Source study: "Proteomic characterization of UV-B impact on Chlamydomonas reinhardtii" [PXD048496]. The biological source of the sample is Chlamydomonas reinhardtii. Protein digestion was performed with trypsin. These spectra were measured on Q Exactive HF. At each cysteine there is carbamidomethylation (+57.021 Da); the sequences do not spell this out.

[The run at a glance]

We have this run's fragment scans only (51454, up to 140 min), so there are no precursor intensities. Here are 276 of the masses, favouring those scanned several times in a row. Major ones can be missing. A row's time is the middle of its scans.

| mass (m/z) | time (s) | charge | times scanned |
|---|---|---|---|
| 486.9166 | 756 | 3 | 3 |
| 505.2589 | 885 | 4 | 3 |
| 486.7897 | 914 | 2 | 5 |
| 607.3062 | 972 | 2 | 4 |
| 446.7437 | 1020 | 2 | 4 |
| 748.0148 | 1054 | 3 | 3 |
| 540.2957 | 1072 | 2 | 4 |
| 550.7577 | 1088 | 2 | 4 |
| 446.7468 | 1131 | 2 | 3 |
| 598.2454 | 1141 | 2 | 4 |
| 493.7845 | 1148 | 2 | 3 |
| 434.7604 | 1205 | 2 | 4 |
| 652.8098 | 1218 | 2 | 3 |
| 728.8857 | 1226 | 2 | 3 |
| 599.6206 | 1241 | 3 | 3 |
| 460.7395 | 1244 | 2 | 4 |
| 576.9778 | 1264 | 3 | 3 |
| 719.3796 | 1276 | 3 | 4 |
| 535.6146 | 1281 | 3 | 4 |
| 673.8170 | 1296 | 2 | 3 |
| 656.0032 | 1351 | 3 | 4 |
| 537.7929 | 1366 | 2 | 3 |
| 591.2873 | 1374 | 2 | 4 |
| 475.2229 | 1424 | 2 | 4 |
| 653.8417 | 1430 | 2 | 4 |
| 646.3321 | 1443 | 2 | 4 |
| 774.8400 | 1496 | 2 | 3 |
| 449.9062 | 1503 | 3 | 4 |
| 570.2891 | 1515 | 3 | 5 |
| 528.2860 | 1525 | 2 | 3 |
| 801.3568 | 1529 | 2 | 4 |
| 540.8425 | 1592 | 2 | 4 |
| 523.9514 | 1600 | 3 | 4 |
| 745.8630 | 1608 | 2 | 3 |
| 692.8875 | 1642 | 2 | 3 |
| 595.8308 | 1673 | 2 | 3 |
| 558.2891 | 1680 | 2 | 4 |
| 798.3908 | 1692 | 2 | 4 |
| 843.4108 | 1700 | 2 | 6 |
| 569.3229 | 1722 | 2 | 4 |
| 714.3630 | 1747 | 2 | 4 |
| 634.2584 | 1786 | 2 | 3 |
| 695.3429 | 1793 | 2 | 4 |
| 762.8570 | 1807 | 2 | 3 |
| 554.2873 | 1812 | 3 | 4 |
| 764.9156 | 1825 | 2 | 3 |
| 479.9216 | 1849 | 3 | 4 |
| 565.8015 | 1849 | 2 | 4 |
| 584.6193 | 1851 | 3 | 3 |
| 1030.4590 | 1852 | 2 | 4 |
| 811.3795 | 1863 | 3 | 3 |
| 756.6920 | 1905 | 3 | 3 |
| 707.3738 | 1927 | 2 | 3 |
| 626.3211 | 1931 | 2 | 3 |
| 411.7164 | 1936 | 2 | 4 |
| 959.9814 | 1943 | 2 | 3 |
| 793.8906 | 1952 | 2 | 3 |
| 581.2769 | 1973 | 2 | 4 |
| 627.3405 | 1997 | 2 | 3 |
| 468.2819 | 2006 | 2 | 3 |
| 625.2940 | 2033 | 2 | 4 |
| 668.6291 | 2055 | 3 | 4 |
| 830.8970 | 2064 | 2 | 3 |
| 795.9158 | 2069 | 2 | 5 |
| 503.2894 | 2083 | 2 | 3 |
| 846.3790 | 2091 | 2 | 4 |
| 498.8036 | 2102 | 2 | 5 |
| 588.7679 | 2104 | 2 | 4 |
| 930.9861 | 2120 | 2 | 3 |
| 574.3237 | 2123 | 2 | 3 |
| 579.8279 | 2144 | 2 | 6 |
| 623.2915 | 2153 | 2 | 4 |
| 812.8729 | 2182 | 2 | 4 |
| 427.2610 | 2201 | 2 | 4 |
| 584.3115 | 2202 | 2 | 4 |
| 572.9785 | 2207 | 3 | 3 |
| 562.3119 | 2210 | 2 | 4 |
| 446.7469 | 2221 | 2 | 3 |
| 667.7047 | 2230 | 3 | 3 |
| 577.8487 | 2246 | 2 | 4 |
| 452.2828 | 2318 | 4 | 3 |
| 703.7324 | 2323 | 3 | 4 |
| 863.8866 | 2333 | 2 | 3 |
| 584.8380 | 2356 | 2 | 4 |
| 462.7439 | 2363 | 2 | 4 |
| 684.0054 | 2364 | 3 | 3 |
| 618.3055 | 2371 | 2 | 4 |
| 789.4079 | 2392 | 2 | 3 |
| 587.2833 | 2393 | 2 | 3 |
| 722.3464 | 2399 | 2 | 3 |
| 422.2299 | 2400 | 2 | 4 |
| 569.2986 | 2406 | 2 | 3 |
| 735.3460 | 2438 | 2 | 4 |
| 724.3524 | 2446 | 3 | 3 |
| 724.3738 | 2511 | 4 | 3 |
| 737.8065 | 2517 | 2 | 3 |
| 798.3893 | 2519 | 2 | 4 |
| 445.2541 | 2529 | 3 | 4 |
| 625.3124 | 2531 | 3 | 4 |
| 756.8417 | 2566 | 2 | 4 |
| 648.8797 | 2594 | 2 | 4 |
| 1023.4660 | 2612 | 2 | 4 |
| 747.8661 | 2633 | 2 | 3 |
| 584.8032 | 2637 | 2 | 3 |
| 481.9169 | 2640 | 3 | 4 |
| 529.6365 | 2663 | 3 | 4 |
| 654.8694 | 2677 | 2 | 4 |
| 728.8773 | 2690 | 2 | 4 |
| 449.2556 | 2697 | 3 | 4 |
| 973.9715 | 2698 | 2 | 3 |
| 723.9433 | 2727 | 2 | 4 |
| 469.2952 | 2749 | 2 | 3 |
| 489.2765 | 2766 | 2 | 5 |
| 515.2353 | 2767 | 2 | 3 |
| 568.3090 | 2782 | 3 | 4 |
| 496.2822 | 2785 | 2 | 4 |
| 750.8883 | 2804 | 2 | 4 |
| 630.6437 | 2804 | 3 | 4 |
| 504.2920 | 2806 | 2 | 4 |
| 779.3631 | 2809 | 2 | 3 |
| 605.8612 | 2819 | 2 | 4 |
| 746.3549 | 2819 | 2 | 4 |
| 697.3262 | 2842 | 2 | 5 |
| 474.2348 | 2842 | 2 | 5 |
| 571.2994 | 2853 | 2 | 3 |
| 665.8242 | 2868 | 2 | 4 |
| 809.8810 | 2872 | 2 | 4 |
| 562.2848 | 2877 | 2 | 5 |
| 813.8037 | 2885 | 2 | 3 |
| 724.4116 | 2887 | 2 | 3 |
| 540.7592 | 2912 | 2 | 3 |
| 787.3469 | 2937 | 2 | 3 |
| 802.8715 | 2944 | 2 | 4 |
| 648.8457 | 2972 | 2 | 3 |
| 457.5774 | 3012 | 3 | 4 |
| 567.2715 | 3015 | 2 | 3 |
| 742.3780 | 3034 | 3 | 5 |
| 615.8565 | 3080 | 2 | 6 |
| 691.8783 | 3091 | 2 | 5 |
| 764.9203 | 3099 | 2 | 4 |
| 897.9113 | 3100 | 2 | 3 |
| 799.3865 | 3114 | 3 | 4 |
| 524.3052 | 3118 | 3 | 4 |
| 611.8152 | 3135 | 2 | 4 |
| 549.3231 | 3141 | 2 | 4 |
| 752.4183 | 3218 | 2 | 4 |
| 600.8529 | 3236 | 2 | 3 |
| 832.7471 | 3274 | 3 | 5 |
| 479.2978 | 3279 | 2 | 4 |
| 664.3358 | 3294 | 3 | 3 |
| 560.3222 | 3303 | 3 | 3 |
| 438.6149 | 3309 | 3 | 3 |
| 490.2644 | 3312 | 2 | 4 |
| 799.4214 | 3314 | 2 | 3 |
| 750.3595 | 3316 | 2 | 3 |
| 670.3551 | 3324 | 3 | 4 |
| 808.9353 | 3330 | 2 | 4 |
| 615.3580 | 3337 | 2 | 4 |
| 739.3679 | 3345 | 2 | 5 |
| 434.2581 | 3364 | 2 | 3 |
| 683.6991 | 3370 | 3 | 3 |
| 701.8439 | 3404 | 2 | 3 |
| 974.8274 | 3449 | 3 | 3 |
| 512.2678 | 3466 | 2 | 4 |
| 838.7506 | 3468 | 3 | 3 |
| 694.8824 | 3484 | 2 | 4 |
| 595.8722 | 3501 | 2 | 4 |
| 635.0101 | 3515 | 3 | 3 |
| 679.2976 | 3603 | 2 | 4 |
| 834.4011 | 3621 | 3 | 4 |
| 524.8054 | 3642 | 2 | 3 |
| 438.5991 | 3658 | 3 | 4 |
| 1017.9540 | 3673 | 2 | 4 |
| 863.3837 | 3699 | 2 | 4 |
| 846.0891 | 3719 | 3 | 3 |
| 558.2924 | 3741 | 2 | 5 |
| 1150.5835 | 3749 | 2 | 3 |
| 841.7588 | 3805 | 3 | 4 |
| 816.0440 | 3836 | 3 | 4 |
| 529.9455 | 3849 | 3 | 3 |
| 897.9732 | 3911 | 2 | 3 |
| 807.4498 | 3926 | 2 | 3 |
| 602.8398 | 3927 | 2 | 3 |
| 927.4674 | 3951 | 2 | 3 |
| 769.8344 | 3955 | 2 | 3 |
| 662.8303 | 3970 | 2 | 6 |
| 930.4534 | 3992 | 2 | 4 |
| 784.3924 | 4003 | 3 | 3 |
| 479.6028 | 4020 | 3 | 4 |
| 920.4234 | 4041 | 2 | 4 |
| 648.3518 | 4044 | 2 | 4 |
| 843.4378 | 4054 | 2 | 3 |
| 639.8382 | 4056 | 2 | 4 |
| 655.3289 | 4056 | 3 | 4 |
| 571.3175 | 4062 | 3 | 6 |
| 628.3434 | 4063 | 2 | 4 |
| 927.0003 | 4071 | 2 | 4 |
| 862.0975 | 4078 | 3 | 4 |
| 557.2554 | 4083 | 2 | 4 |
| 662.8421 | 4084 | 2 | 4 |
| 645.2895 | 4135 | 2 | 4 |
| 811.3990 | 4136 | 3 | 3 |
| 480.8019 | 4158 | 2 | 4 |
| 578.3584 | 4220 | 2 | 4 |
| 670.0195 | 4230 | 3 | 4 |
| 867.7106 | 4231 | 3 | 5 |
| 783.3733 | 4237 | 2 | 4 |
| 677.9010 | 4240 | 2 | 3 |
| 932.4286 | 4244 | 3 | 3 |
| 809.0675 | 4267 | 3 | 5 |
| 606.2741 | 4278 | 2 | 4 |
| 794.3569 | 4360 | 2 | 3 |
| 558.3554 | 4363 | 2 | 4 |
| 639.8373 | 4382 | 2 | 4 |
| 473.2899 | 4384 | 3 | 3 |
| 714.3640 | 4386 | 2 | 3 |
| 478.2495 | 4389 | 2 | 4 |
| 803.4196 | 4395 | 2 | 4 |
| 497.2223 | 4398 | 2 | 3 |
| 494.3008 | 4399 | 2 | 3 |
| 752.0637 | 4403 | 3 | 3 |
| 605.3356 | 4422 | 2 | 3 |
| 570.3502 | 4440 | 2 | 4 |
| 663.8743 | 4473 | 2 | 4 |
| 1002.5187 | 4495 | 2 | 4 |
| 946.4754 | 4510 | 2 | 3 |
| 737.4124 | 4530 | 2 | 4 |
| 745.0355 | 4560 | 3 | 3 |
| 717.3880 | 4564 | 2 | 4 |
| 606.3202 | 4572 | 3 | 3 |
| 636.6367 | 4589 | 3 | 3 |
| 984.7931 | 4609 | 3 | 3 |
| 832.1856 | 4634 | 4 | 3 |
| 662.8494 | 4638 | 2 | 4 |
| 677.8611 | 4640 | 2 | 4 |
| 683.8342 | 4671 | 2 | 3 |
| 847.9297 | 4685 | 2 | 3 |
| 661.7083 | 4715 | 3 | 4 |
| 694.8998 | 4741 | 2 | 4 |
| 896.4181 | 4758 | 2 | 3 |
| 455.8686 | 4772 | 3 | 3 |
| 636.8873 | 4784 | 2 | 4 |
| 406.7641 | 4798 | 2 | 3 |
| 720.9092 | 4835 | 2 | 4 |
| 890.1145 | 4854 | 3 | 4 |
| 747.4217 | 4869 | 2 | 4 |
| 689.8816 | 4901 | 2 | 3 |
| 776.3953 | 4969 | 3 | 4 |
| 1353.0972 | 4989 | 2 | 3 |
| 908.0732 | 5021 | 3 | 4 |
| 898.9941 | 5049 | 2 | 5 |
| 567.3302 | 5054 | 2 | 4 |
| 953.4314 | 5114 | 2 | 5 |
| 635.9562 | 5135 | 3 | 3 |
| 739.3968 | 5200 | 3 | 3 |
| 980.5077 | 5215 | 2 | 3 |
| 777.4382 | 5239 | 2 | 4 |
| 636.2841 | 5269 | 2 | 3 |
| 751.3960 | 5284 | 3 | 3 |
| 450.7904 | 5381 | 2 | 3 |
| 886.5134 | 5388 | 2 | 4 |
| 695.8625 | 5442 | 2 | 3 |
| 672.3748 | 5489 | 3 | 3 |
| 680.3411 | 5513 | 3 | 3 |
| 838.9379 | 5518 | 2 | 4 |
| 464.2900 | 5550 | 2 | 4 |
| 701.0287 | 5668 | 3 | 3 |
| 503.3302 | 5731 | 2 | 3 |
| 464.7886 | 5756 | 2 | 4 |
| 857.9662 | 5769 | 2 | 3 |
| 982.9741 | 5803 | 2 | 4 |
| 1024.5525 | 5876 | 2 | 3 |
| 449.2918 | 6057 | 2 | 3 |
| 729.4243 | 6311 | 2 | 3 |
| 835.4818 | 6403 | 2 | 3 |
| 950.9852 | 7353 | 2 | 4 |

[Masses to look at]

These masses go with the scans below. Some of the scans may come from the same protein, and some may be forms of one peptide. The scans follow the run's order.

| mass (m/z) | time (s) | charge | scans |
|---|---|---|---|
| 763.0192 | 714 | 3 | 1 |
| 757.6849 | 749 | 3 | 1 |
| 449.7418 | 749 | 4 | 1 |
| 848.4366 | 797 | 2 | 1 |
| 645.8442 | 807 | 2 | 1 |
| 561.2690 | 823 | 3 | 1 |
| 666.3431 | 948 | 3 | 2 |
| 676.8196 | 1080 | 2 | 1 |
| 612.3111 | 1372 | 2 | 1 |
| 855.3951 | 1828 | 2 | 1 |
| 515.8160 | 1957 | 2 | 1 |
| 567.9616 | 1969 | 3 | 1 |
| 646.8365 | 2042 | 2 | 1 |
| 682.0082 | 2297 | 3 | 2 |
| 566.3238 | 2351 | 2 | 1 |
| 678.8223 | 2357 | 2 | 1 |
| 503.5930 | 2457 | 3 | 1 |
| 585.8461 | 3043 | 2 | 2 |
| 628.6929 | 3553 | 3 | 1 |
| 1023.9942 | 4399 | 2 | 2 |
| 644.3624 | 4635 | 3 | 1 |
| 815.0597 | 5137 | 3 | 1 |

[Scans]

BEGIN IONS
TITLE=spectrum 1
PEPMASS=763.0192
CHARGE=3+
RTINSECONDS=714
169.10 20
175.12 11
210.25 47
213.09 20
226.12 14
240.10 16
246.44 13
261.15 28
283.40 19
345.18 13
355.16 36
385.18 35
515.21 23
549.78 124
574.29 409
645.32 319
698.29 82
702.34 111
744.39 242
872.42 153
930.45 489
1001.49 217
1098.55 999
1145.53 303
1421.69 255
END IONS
Labelled peaks: 169.10 internal PA; 226.12 internal QP; 261.15 y3; 355.16 internal EQP; 549.78 y12^2; 574.29 y6; 645.32 y7; 744.39 y8; 930.45 y10; 1001.49 y11; 1098.55 y12
Match: M[Oxidation]KEEPETAEQPAGEVAPSEGGK 0.90
From: KRR-R motif-containing protein 1 (CHLRE_12g508200v5, A0A2K3D2R4)

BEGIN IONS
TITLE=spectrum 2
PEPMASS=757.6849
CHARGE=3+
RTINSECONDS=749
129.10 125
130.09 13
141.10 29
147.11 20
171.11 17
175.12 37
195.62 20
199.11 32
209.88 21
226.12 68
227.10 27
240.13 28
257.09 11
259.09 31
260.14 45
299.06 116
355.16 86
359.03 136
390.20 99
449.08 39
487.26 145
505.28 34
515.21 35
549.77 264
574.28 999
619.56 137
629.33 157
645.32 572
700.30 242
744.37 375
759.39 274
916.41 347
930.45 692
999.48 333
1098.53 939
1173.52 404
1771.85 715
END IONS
Relative to scan 1, the neutral mass is about 16.00 Da lighter. Shared peaks include scan 1's y6, y7, y8, y10, y12 and y12^2.
Labelled peaks: 129.10 y1-H2O; 130.09 y1-NH3; 147.11 y1; 171.11 internal VA; 199.11 internal EP-CO; 226.12 internal QP; 227.10 internal EP; 259.09 internal EE; 260.14 b2; 355.16 internal EQP; 390.20 y4; 549.77 y12^2; 574.28 y6; 645.32 y7; 744.37 y8; 916.41 b8; 930.45 y10; 1098.53 y12; 1173.52 b10
Match: MKEEPETAEQPAGEVAPSEGGK 0.90
From: KRR-R motif-containing protein 1 (CHLRE_12g508200v5, A0A2K3D2R4)

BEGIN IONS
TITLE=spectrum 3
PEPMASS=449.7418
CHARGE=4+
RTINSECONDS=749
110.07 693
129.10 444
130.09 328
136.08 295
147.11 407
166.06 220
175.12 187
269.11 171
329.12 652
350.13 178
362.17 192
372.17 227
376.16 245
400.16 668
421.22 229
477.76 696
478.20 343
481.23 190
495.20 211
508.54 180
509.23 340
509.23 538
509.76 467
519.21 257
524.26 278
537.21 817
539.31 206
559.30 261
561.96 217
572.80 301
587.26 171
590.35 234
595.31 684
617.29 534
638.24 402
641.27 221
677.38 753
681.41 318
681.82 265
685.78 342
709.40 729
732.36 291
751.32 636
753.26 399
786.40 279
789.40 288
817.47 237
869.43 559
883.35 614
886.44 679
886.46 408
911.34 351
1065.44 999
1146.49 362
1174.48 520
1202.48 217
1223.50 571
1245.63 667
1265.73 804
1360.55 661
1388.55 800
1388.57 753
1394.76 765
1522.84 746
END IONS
Labelled peaks: 110.07 immonium H; 129.10 y1-H2O; 130.09 y1-NH3; 147.11 y1; 421.22 internal PVHS; 590.35 y6; 677.38 y7; 786.40 b7; 1245.63 b12-H2O; 1265.73 y12; 1394.76 y13; 1522.84 y15
Match: LCGAEVRPVHSGTATLK 0.90
From: Tryptophan synthase (CHLRE_03g161400v5, A8IFZ9)

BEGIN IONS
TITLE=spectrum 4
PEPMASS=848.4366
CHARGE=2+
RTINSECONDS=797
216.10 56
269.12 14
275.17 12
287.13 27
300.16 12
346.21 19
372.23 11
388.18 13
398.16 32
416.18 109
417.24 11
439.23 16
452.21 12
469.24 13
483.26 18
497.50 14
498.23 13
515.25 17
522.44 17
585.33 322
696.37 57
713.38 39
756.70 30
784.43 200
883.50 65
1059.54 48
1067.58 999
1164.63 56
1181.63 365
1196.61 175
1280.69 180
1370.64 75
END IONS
Labelled peaks: 216.10 b2; 269.12 b3-H2O; 275.17 y3; 287.13 b3; 300.16 internal AEV; 346.21 y4; 388.18 a4; 398.16 b4-H2O; 416.18 b4; 417.24 y5; 439.23 internal PAAAGA; 483.26 internal PSVAQ; 585.33 y7; 696.37 y8-NH3; 784.43 y9; 883.50 y10; 1067.58 y12; 1181.63 y13; 1280.69 y14
Match: NTAEVNPSVAQPAAAGAK 0.99
From: glutamate synthase (ferredoxin) (CHLRE_12g514050v5, A0A2K3D3L7)

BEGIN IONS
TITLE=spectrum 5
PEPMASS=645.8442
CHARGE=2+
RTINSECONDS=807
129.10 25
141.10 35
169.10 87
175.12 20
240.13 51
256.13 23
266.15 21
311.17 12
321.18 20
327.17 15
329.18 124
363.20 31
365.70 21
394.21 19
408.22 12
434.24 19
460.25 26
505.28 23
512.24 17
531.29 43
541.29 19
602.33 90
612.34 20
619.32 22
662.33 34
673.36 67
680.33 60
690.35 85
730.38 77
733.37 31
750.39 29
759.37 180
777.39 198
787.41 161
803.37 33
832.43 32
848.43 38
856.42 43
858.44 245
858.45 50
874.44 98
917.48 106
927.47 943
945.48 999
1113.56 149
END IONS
Labelled peaks: 129.10 y1-H2O; 394.21 b7^2; 690.35 y7; 759.37 y8-H2O; 777.39 y8; 787.41 b7; 858.45 b8
Match: AKVTNSWAAGTGK 0.45
From: Uncharacterized protein (CHLRE_12g528400v5, A8J5A8), if the peptide is right

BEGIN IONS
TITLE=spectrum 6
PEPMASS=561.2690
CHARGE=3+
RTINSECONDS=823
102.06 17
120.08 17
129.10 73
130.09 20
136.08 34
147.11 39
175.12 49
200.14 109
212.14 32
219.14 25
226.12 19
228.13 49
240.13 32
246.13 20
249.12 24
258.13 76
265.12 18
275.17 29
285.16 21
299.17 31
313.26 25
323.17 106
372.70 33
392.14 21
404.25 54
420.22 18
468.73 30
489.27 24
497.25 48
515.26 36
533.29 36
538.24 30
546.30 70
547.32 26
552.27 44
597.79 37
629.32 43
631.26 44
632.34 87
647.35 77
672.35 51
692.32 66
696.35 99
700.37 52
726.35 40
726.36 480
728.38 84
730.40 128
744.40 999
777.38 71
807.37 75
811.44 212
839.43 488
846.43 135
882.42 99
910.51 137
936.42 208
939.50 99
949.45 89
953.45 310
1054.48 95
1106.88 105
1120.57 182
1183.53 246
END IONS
Labelled peaks: 102.06 immonium E; 129.10 y1-H2O; 130.09 y1-NH3; 136.08 immonium Y; 147.11 y1; 200.14 a2; 228.13 b2; 299.17 b3; 404.25 y3; 533.29 y4; 692.32 y11^2; 696.35 y5; 807.37 y6-H2O; 936.42 y7-NH3; 953.45 y7; 1183.53 y9
Match: NLAAETEQEYEKEK 0.99
From: Uncharacterized protein (CHLRE_07g339150v5, A8ITH8)

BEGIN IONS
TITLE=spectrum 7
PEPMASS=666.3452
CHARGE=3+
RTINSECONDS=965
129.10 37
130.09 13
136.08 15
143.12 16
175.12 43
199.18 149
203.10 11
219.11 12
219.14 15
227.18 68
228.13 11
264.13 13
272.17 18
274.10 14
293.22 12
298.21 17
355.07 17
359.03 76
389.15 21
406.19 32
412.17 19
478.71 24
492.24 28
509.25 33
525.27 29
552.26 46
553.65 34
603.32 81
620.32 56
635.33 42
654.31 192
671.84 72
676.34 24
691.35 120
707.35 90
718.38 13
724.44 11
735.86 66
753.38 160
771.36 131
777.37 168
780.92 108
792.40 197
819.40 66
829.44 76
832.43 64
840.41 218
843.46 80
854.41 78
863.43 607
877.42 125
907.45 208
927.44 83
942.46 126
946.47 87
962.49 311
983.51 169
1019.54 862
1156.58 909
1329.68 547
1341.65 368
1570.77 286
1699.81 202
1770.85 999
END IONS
Labelled peaks: 175.12 y1; 199.18 a2; 227.18 b2; 228.13 internal GVA; 298.21 b3; 389.15 y3-NH3; 406.19 y3; 509.25 b11-H2O^2; 603.32 b13^2; 620.32 y5; 691.35 y6; 777.37 y16-NH3^2; 792.40 y7; 863.43 y8; 877.42 y18-NH3^2; 942.46 y19^2; 962.49 y9; 1019.54 y10; 1156.58 y11; 1341.65 y13; 1570.77 y16; 1699.81 y17; 1770.85 y18
Match: IIAETGAGQHGVATATICAR 0.99
From: Tryptophan synthase (CHLRE_03g161400v5, A8IFZ9)

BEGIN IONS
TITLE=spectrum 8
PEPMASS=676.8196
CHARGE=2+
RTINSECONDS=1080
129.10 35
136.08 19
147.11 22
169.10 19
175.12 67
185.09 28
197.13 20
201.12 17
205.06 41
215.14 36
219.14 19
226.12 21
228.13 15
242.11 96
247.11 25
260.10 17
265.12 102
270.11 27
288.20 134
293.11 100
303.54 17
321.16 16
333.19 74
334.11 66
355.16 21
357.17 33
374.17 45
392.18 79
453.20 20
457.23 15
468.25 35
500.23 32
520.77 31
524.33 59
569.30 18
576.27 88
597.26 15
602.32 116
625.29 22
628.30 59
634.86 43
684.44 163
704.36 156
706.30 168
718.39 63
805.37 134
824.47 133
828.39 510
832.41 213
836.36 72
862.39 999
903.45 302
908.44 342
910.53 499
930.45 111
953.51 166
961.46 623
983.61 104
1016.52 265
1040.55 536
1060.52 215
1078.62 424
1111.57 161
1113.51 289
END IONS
Labelled peaks: 136.08 immonium Y; 175.12 y1; 265.12 a2; 293.11 b2; 333.19 y3; 374.17 b3-H2O; 392.18 b3; 706.30 y6; 805.37 y7; 862.39 y8; 961.46 y9; 1060.52 y10
Match: EYVVGVEEDASR 0.99
From: RNA-binding S4 domain-containing protein (CHLRE_02g095121v5, A0A2K3E1S1)
Apparently also in the isolation window: M[Oxidation]GELAQTAEDIR (2+, m/z 675.32): 205.06 b2; 288.20 y2; 334.11 b3; 704.36 y6; 832.41 y7; 903.45 y8

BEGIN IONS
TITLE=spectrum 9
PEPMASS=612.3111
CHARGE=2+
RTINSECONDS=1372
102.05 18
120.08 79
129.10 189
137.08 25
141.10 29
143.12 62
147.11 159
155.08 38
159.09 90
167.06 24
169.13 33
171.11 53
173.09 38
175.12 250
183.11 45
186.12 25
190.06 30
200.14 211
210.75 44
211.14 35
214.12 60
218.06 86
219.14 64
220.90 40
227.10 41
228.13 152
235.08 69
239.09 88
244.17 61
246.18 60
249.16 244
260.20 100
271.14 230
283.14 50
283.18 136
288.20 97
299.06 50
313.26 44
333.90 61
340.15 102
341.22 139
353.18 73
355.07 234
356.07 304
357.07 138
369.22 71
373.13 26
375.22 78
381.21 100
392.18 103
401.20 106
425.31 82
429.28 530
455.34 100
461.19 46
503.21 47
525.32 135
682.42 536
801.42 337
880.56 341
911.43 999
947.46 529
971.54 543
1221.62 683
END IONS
Labelled peaks: 129.10 y1-H2O; 147.11 y1; 249.16 a2; 260.20 y2; 375.22 y3; 381.21 y7^2; 392.18 b3; 947.46 y9
Match: LYDAATVDDIK 0.70
From: Uncharacterized protein (CHLRE_17g723250v5, A0A2K3CQG3), if the peptide is right

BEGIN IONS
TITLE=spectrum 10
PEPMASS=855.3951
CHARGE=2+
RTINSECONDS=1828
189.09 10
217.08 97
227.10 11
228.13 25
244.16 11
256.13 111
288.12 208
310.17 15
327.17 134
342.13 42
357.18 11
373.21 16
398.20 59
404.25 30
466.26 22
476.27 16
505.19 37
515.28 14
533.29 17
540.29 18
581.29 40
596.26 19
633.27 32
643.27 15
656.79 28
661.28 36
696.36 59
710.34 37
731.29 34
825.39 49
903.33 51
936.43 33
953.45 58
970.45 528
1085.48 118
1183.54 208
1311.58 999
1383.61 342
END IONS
Against scan 6, the neutral mass is about 27.99 Da heavier. Recurring here: scan 6's y3, y4, y5, y7 and y9. Shifted by that mass: that scan's b2 to 256.13, b3 to 327.17.
Labelled peaks: 228.13 a2; 256.13 b2; 327.17 b3; 398.20 b4; 404.25 y3; 515.28 y4-H2O; 533.29 y4; 656.79 y10^2; 696.36 y5; 825.39 y6; 936.43 y7-NH3; 953.45 y7; 1183.54 y9; 1383.61 y11
Match: [Formyl]-NLAAETEQEYEKEK 0.90
From: Uncharacterized protein (CHLRE_07g339150v5, A8ITH8)

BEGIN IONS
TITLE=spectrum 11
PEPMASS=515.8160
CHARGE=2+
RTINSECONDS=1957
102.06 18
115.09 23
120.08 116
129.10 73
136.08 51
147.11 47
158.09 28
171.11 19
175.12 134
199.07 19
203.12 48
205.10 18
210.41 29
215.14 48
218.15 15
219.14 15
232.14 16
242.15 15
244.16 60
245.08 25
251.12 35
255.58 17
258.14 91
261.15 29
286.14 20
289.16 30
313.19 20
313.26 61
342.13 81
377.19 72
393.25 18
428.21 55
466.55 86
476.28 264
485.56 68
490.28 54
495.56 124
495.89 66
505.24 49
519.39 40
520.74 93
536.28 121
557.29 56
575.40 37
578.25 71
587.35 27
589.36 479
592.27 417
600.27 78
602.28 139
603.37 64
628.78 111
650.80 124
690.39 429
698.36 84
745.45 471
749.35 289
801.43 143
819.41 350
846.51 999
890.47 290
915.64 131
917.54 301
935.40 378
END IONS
Labelled peaks: 158.09 y1-NH3; 175.12 y1; 476.28 y4; 589.36 y5; 745.45 y7; 846.51 y8; 917.54 y9
Match: IATGVLSTLR 0.99
From: Argininosuccinate lyase (ARG7, P22675)

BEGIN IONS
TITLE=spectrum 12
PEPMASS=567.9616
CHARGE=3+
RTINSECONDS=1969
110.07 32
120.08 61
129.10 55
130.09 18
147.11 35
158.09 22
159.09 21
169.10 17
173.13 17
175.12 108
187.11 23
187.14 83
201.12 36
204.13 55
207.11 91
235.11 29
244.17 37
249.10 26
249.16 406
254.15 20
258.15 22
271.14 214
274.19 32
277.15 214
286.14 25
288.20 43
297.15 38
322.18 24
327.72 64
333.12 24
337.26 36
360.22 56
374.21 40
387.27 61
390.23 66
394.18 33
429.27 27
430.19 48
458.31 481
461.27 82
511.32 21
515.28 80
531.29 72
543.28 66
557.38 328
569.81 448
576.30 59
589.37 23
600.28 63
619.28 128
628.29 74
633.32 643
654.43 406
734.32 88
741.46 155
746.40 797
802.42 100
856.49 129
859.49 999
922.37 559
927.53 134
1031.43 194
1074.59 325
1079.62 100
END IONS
Labelled peaks: 110.07 immonium H; 120.08 immonium F; 158.09 y1-NH3; 175.12 y1; 207.11 a2; 235.11 b2; 288.20 y2; 327.72 y6^2; 387.27 y3; 394.18 internal QQH; 458.31 y4; 557.38 y5; 628.29 b5; 654.43 y6; 741.46 y7; 856.49 y8; 927.53 y9; 1031.43 b9-NH3; 1074.59 y10
Match: AYQQHFADSPVAVLR 0.99
From: glutamate synthase (ferredoxin) (CHLRE_12g514050v5, A0A2K3D3L7)

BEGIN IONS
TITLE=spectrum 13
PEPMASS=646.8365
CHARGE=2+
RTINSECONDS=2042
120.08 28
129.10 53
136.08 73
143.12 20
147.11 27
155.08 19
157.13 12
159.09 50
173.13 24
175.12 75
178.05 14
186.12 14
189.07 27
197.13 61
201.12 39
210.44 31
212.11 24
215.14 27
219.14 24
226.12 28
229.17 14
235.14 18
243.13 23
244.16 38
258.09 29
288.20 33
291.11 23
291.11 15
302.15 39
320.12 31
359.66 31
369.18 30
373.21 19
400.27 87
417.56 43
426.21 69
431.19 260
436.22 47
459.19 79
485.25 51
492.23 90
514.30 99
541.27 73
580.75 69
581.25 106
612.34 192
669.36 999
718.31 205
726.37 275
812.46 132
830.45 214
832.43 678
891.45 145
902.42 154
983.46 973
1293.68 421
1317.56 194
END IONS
Labelled peaks: 175.12 y1; 197.13 b2; 492.23 y8^2; 514.30 y4; 726.37 y6; 983.46 y8
Match: VPLPCPDLPER 0.95
From: Ubiquitin carboxyl-terminal hydrolase (CHLRE_02g080350v5, A0A2K3E0J5)

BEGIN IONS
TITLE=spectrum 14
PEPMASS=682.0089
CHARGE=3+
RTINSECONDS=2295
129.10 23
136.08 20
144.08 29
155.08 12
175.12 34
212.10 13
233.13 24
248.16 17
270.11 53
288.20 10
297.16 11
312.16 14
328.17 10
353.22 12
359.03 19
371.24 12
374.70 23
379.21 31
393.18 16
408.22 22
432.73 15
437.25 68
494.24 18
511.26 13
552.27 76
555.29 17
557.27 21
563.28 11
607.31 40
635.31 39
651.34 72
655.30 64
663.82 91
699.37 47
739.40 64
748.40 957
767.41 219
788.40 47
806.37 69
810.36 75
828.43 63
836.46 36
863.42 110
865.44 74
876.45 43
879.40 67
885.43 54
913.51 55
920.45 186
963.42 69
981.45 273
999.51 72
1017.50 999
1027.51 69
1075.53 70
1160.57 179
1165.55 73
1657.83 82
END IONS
Labelled peaks: 136.08 immonium Y; 155.08 internal GP; 175.12 y1; 212.10 internal GGP; 270.11 internal PGD; 297.16 b3-H2O; 312.16 internal DPV; 374.70 y6^2; 432.73 b9^2; 437.25 y3; 552.27 y4; 557.27 b6; 651.34 y5; 748.40 y6; 767.41 b8; 863.42 y7; 865.44 y16^2; 920.45 y8; 1017.50 y9; 1027.51 b10
Match: GKEQGGPLPYPGDPVDVYR 0.99
From: RIB72 protein (CHLRE_02g091700v5, Q8LKK4)

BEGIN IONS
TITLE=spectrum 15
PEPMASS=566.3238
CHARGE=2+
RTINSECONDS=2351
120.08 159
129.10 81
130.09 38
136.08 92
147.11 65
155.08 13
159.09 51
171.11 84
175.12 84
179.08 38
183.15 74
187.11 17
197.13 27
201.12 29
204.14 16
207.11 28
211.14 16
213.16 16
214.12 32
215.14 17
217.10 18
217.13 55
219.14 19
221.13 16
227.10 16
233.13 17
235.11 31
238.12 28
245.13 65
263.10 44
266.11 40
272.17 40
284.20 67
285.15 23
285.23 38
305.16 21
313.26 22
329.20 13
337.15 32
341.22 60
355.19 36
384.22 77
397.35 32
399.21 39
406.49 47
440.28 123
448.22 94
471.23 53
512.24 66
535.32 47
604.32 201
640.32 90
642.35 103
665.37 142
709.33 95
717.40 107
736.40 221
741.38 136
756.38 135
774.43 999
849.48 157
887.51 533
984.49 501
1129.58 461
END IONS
Labelled peaks: 120.08 immonium F; 129.10 y1-H2O; 130.09 y1-NH3; 147.11 y1; 217.13 a2; 245.13 b2; 284.20 internal IGL; 604.32 y5; 717.40 y6; 774.43 y7; 887.51 y8
Match: FPIGLTEQVK 0.99
From: Uncharacterized protein (CHLRE_17g723250v5, A0A2K3CQG3)

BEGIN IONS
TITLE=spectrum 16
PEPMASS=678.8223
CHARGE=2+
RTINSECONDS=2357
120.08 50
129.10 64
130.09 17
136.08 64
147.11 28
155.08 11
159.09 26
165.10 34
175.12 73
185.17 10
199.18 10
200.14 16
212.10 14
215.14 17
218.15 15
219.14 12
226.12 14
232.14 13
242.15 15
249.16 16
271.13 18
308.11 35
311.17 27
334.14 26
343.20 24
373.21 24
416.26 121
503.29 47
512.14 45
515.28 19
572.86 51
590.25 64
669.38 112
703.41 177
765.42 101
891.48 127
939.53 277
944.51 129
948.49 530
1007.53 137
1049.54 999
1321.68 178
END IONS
Labelled peaks: 120.08 immonium F; 175.12 y1; 242.15 internal LGA; 308.11 b2; 343.20 y7-H2O^2; 503.29 y5; 703.41 y7; 891.48 y9; 948.49 y10; 1049.54 y11
Match: FCTGGMSLGAISR 0.99
From: glutamate synthase (ferredoxin) (CHLRE_12g514050v5, A0A2K3D3L7)

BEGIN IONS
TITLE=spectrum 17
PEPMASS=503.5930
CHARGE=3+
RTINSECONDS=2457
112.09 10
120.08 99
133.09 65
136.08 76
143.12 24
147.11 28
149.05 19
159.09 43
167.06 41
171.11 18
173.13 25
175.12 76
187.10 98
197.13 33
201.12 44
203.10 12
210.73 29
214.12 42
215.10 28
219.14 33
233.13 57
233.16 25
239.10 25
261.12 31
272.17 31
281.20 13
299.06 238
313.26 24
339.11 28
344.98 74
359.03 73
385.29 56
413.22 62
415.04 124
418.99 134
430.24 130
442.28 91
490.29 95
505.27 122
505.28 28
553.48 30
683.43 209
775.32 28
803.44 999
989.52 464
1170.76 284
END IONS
Labelled peaks: 112.09 immonium R-NH3; 136.08 immonium Y; 143.12 internal LG-CO; 159.09 immonium W; 171.11 internal LG; 175.12 y1; 215.10 b2; 272.17 y5^2; 413.22 y4-NH3; 430.24 y4; 803.44 y7; 989.52 y8
Match: VDPAHWPYLGPTR 0.99
From: Uncharacterized protein (CHLRE_17g723250v5, A0A2K3CQG3)

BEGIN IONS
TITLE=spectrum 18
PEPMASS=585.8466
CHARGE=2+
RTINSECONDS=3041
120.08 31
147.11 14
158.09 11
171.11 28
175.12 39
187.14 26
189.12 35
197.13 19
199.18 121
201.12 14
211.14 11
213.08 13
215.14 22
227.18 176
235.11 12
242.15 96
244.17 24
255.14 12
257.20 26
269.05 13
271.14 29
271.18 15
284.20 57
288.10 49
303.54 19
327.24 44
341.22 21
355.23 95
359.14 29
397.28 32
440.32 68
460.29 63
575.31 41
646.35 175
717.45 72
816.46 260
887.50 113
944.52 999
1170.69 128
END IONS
Labelled peaks: 158.09 y1-NH3; 171.11 internal LG; 175.12 y1; 187.14 internal LT-CO; 197.13 internal LT-H2O; 199.18 a2; 215.14 internal LT; 227.18 b2; 242.15 internal LGA; 284.20 b3; 327.24 a4; 355.23 b4; 460.29 y4; 575.31 y5; 646.35 y6; 816.46 y8; 887.50 y9; 944.52 y10; 1170.69 prec
Match: LLGAGLADLTAR 0.99
From: Conserved oligomeric Golgi complex subunit 4 (CHLRE_06g287250v5, A0A2K3DQ69)

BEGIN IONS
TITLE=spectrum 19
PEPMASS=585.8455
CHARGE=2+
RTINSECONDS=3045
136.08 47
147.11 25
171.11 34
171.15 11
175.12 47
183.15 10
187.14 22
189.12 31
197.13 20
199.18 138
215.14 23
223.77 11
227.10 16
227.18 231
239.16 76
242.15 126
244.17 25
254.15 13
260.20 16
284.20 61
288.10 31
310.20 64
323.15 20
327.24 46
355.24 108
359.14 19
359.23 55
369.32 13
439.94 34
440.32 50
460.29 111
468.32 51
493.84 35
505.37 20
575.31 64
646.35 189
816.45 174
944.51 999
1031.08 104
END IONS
Same precursor as scan 18 and at about the same time. Recurring here: that scan's b3, b4, y1, y4, y5, y6, y8 and y10.
Labelled peaks: 171.11 internal LG; 175.12 y1; 187.14 internal LT-CO; 197.13 internal LT-H2O; 199.18 a2; 215.14 internal LT; 227.18 b2; 242.15 internal LGA; 284.20 b3; 327.24 a4; 355.24 b4; 460.29 y4; 575.31 y5; 646.35 y6; 816.45 y8; 944.51 y10
Match: LLGAGLADLTAR 0.99
From: Conserved oligomeric Golgi complex subunit 4 (CHLRE_06g287250v5, A0A2K3DQ69)

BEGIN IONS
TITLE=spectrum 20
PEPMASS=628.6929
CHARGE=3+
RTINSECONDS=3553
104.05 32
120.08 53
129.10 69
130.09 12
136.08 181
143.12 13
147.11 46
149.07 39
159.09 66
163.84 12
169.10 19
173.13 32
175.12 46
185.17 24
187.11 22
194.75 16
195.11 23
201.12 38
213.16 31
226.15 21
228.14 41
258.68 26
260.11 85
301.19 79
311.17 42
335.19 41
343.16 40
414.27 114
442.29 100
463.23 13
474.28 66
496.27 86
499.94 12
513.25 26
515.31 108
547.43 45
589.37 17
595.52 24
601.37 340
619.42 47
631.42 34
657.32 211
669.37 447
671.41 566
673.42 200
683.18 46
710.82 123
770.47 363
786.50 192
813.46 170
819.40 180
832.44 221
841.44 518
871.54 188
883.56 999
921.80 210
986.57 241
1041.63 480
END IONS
Labelled peaks: 104.05 immonium M; 129.10 y1-H2O; 130.09 y1-NH3; 147.11 y1; 226.15 y2-H2O; 228.14 internal AGV; 260.11 b2; 301.19 y3; 343.16 internal AGVD; 414.27 y4; 515.31 y5; 671.41 y7; 770.47 y8; 1041.63 y11
Match: MQAGVDKLATVVGVTIGPK 0.90
From: Uncharacterized protein (CHLRE_07g339150v5, A8ITH8)

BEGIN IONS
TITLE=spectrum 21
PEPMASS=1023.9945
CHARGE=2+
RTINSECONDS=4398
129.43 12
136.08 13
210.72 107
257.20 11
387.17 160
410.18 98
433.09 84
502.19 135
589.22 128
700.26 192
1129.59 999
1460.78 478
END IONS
Labelled peaks: 136.08 immonium Y; 387.17 b3; 502.19 b4; 589.22 b5; 700.26 b6-H2O; 1129.59 y9
Match: [Gln->pyro-Glu]-QFQDSESLYYFAVNKPK 0.90
From: RNA-binding S4 domain-containing protein (CHLRE_02g095121v5, A0A2K3E1S1)

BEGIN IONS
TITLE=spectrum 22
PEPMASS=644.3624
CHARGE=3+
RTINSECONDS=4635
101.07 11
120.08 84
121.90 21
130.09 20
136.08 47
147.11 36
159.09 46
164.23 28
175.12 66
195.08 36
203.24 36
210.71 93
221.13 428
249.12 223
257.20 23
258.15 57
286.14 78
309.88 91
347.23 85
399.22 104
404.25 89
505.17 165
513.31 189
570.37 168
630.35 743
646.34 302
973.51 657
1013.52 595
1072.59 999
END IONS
Labelled peaks: 120.08 immonium F; 130.09 y1-NH3; 147.11 y1; 221.13 a2; 249.12 b2; 258.15 y2-H2O; 286.14 internal ADV; 399.22 internal LADV; 404.25 y3; 630.35 y5; 973.51 y8; 1072.59 y9
Match: TFLLADVVVTEIPEKEK 0.90
From: Uncharacterized protein (CHLRE_07g339150v5, A8ITH8)

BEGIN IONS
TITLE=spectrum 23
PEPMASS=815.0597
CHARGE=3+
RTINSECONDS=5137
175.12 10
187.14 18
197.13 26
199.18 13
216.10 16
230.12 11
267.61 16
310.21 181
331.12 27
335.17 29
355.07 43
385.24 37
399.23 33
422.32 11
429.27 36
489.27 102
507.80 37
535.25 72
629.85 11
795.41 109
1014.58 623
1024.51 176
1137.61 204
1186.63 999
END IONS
Labelled peaks: 216.10 b2; 230.12 internal TAG; 331.12 b3; 335.17 y3; 535.25 y5; 795.41 y7; 1024.51 y10; 1137.61 y11
Match: TNDTAGDGTTTATVLSAAFIAEGMK 0.90
From: Uncharacterized protein (CHLRE_07g339150v5, A8ITH8)

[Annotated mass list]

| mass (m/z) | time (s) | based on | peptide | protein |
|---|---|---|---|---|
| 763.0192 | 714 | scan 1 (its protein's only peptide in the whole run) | M[Oxidation]KEEPETAEQPAGEVAPSEGGK | KRR-R motif-containing protein 1 (A0A2K3D2R4) (rests on one peptide) |
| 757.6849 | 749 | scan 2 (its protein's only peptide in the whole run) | MKEEPETAEQPAGEVAPSEGGK | KRR-R motif-containing protein 1 (A0A2K3D2R4) (rests on one peptide) |
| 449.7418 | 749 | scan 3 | LCGAEVRPVHSGTATLK | Tryptophan synthase (A8IFZ9) |
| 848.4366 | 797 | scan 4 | NTAEVNPSVAQPAAAGAK | glutamate synthase (ferredoxin) (A0A2K3D3L7) |
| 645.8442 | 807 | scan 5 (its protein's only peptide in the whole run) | AKVTNSWAAGTGK (only a guess) | Uncharacterized protein (A8J5A8), if the peptide is right (rests on one peptide) |
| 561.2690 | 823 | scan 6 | NLAAETEQEYEKEK | Uncharacterized protein (A8ITH8) |
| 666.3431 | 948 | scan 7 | IIAETGAGQHGVATATICAR | Tryptophan synthase (A8IFZ9) |
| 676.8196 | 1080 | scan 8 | EYVVGVEEDASR | RNA-binding S4 domain-containing protein (A0A2K3E1S1) |
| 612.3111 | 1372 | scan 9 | LYDAATVDDIK (uncertain) | Uncharacterized protein (A0A2K3CQG3), if the peptide is right |
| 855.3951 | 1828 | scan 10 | [Formyl]-NLAAETEQEYEKEK | Uncharacterized protein (A8ITH8) |
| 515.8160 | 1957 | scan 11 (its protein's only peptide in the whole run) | IATGVLSTLR | ARG7 (rests on one peptide) |
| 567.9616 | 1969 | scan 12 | AYQQHFADSPVAVLR | glutamate synthase (ferredoxin) (A0A2K3D3L7) |
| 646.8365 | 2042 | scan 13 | VPLPCPDLPER | Ubiquitin carboxyl-terminal hydrolase (A0A2K3E0J5) |
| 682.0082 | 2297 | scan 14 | GKEQGGPLPYPGDPVDVYR | RIB72 protein (Q8LKK4) |
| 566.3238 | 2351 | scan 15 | FPIGLTEQVK | Uncharacterized protein (A0A2K3CQG3) |
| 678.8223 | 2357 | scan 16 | FCTGGMSLGAISR | glutamate synthase (ferredoxin) (A0A2K3D3L7) |
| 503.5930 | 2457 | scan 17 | VDPAHWPYLGPTR | Uncharacterized protein (A0A2K3CQG3) |
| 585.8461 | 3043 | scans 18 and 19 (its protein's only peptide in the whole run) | LLGAGLADLTAR | Conserved oligomeric Golgi complex subunit 4 (A0A2K3DQ69) (rests on one peptide) |
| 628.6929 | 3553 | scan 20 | MQAGVDKLATVVGVTIGPK | Uncharacterized protein (A8ITH8) |
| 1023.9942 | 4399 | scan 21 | [Gln->pyro-Glu]-QFQDSESLYYFAVNKPK | RNA-binding S4 domain-containing protein (A0A2K3E1S1) |
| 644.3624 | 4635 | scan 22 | TFLLADVVVTEIPEKEK | Uncharacterized protein (A8ITH8) |
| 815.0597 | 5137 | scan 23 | TNDTAGDGTTTATVLSAAFIAEGMK | Uncharacterized protein (A8ITH8) |

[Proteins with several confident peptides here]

- Scans 3 and 7: 2 peptides of Tryptophan synthase (CHLRE_03g161400v5, A8IFZ9). These scans cover residues 162-181 and 207-223 of its 448 residues.
- Scans 4, 12 and 16: 3 peptides of glutamate synthase (ferredoxin) (CHLRE_12g514050v5, A0A2K3D3L7). These scans cover residues 936-950, 977-989 and 1607-1624 of its 1629 residues.
- Scans 6, 10, 20, 22 and 23: 4 peptides of Uncharacterized protein (CHLRE_07g339150v5, A8ITH8). These scans cover residues 47-65, 112-136, 382-395 and 548-564 of its 577 residues.
- Scans 8 and 21: 2 peptides of RNA-binding S4 domain-containing protein (CHLRE_02g095121v5, A0A2K3E1S1). These scans cover residues 222-238 and 315-326 of its 469 residues.
- Scans 15 and 17: 2 peptides of Uncharacterized protein (CHLRE_17g723250v5, A0A2K3CQG3). These scans cover residues 289-298 and 624-636 of its 1319 residues. Scan 9 may belong here too.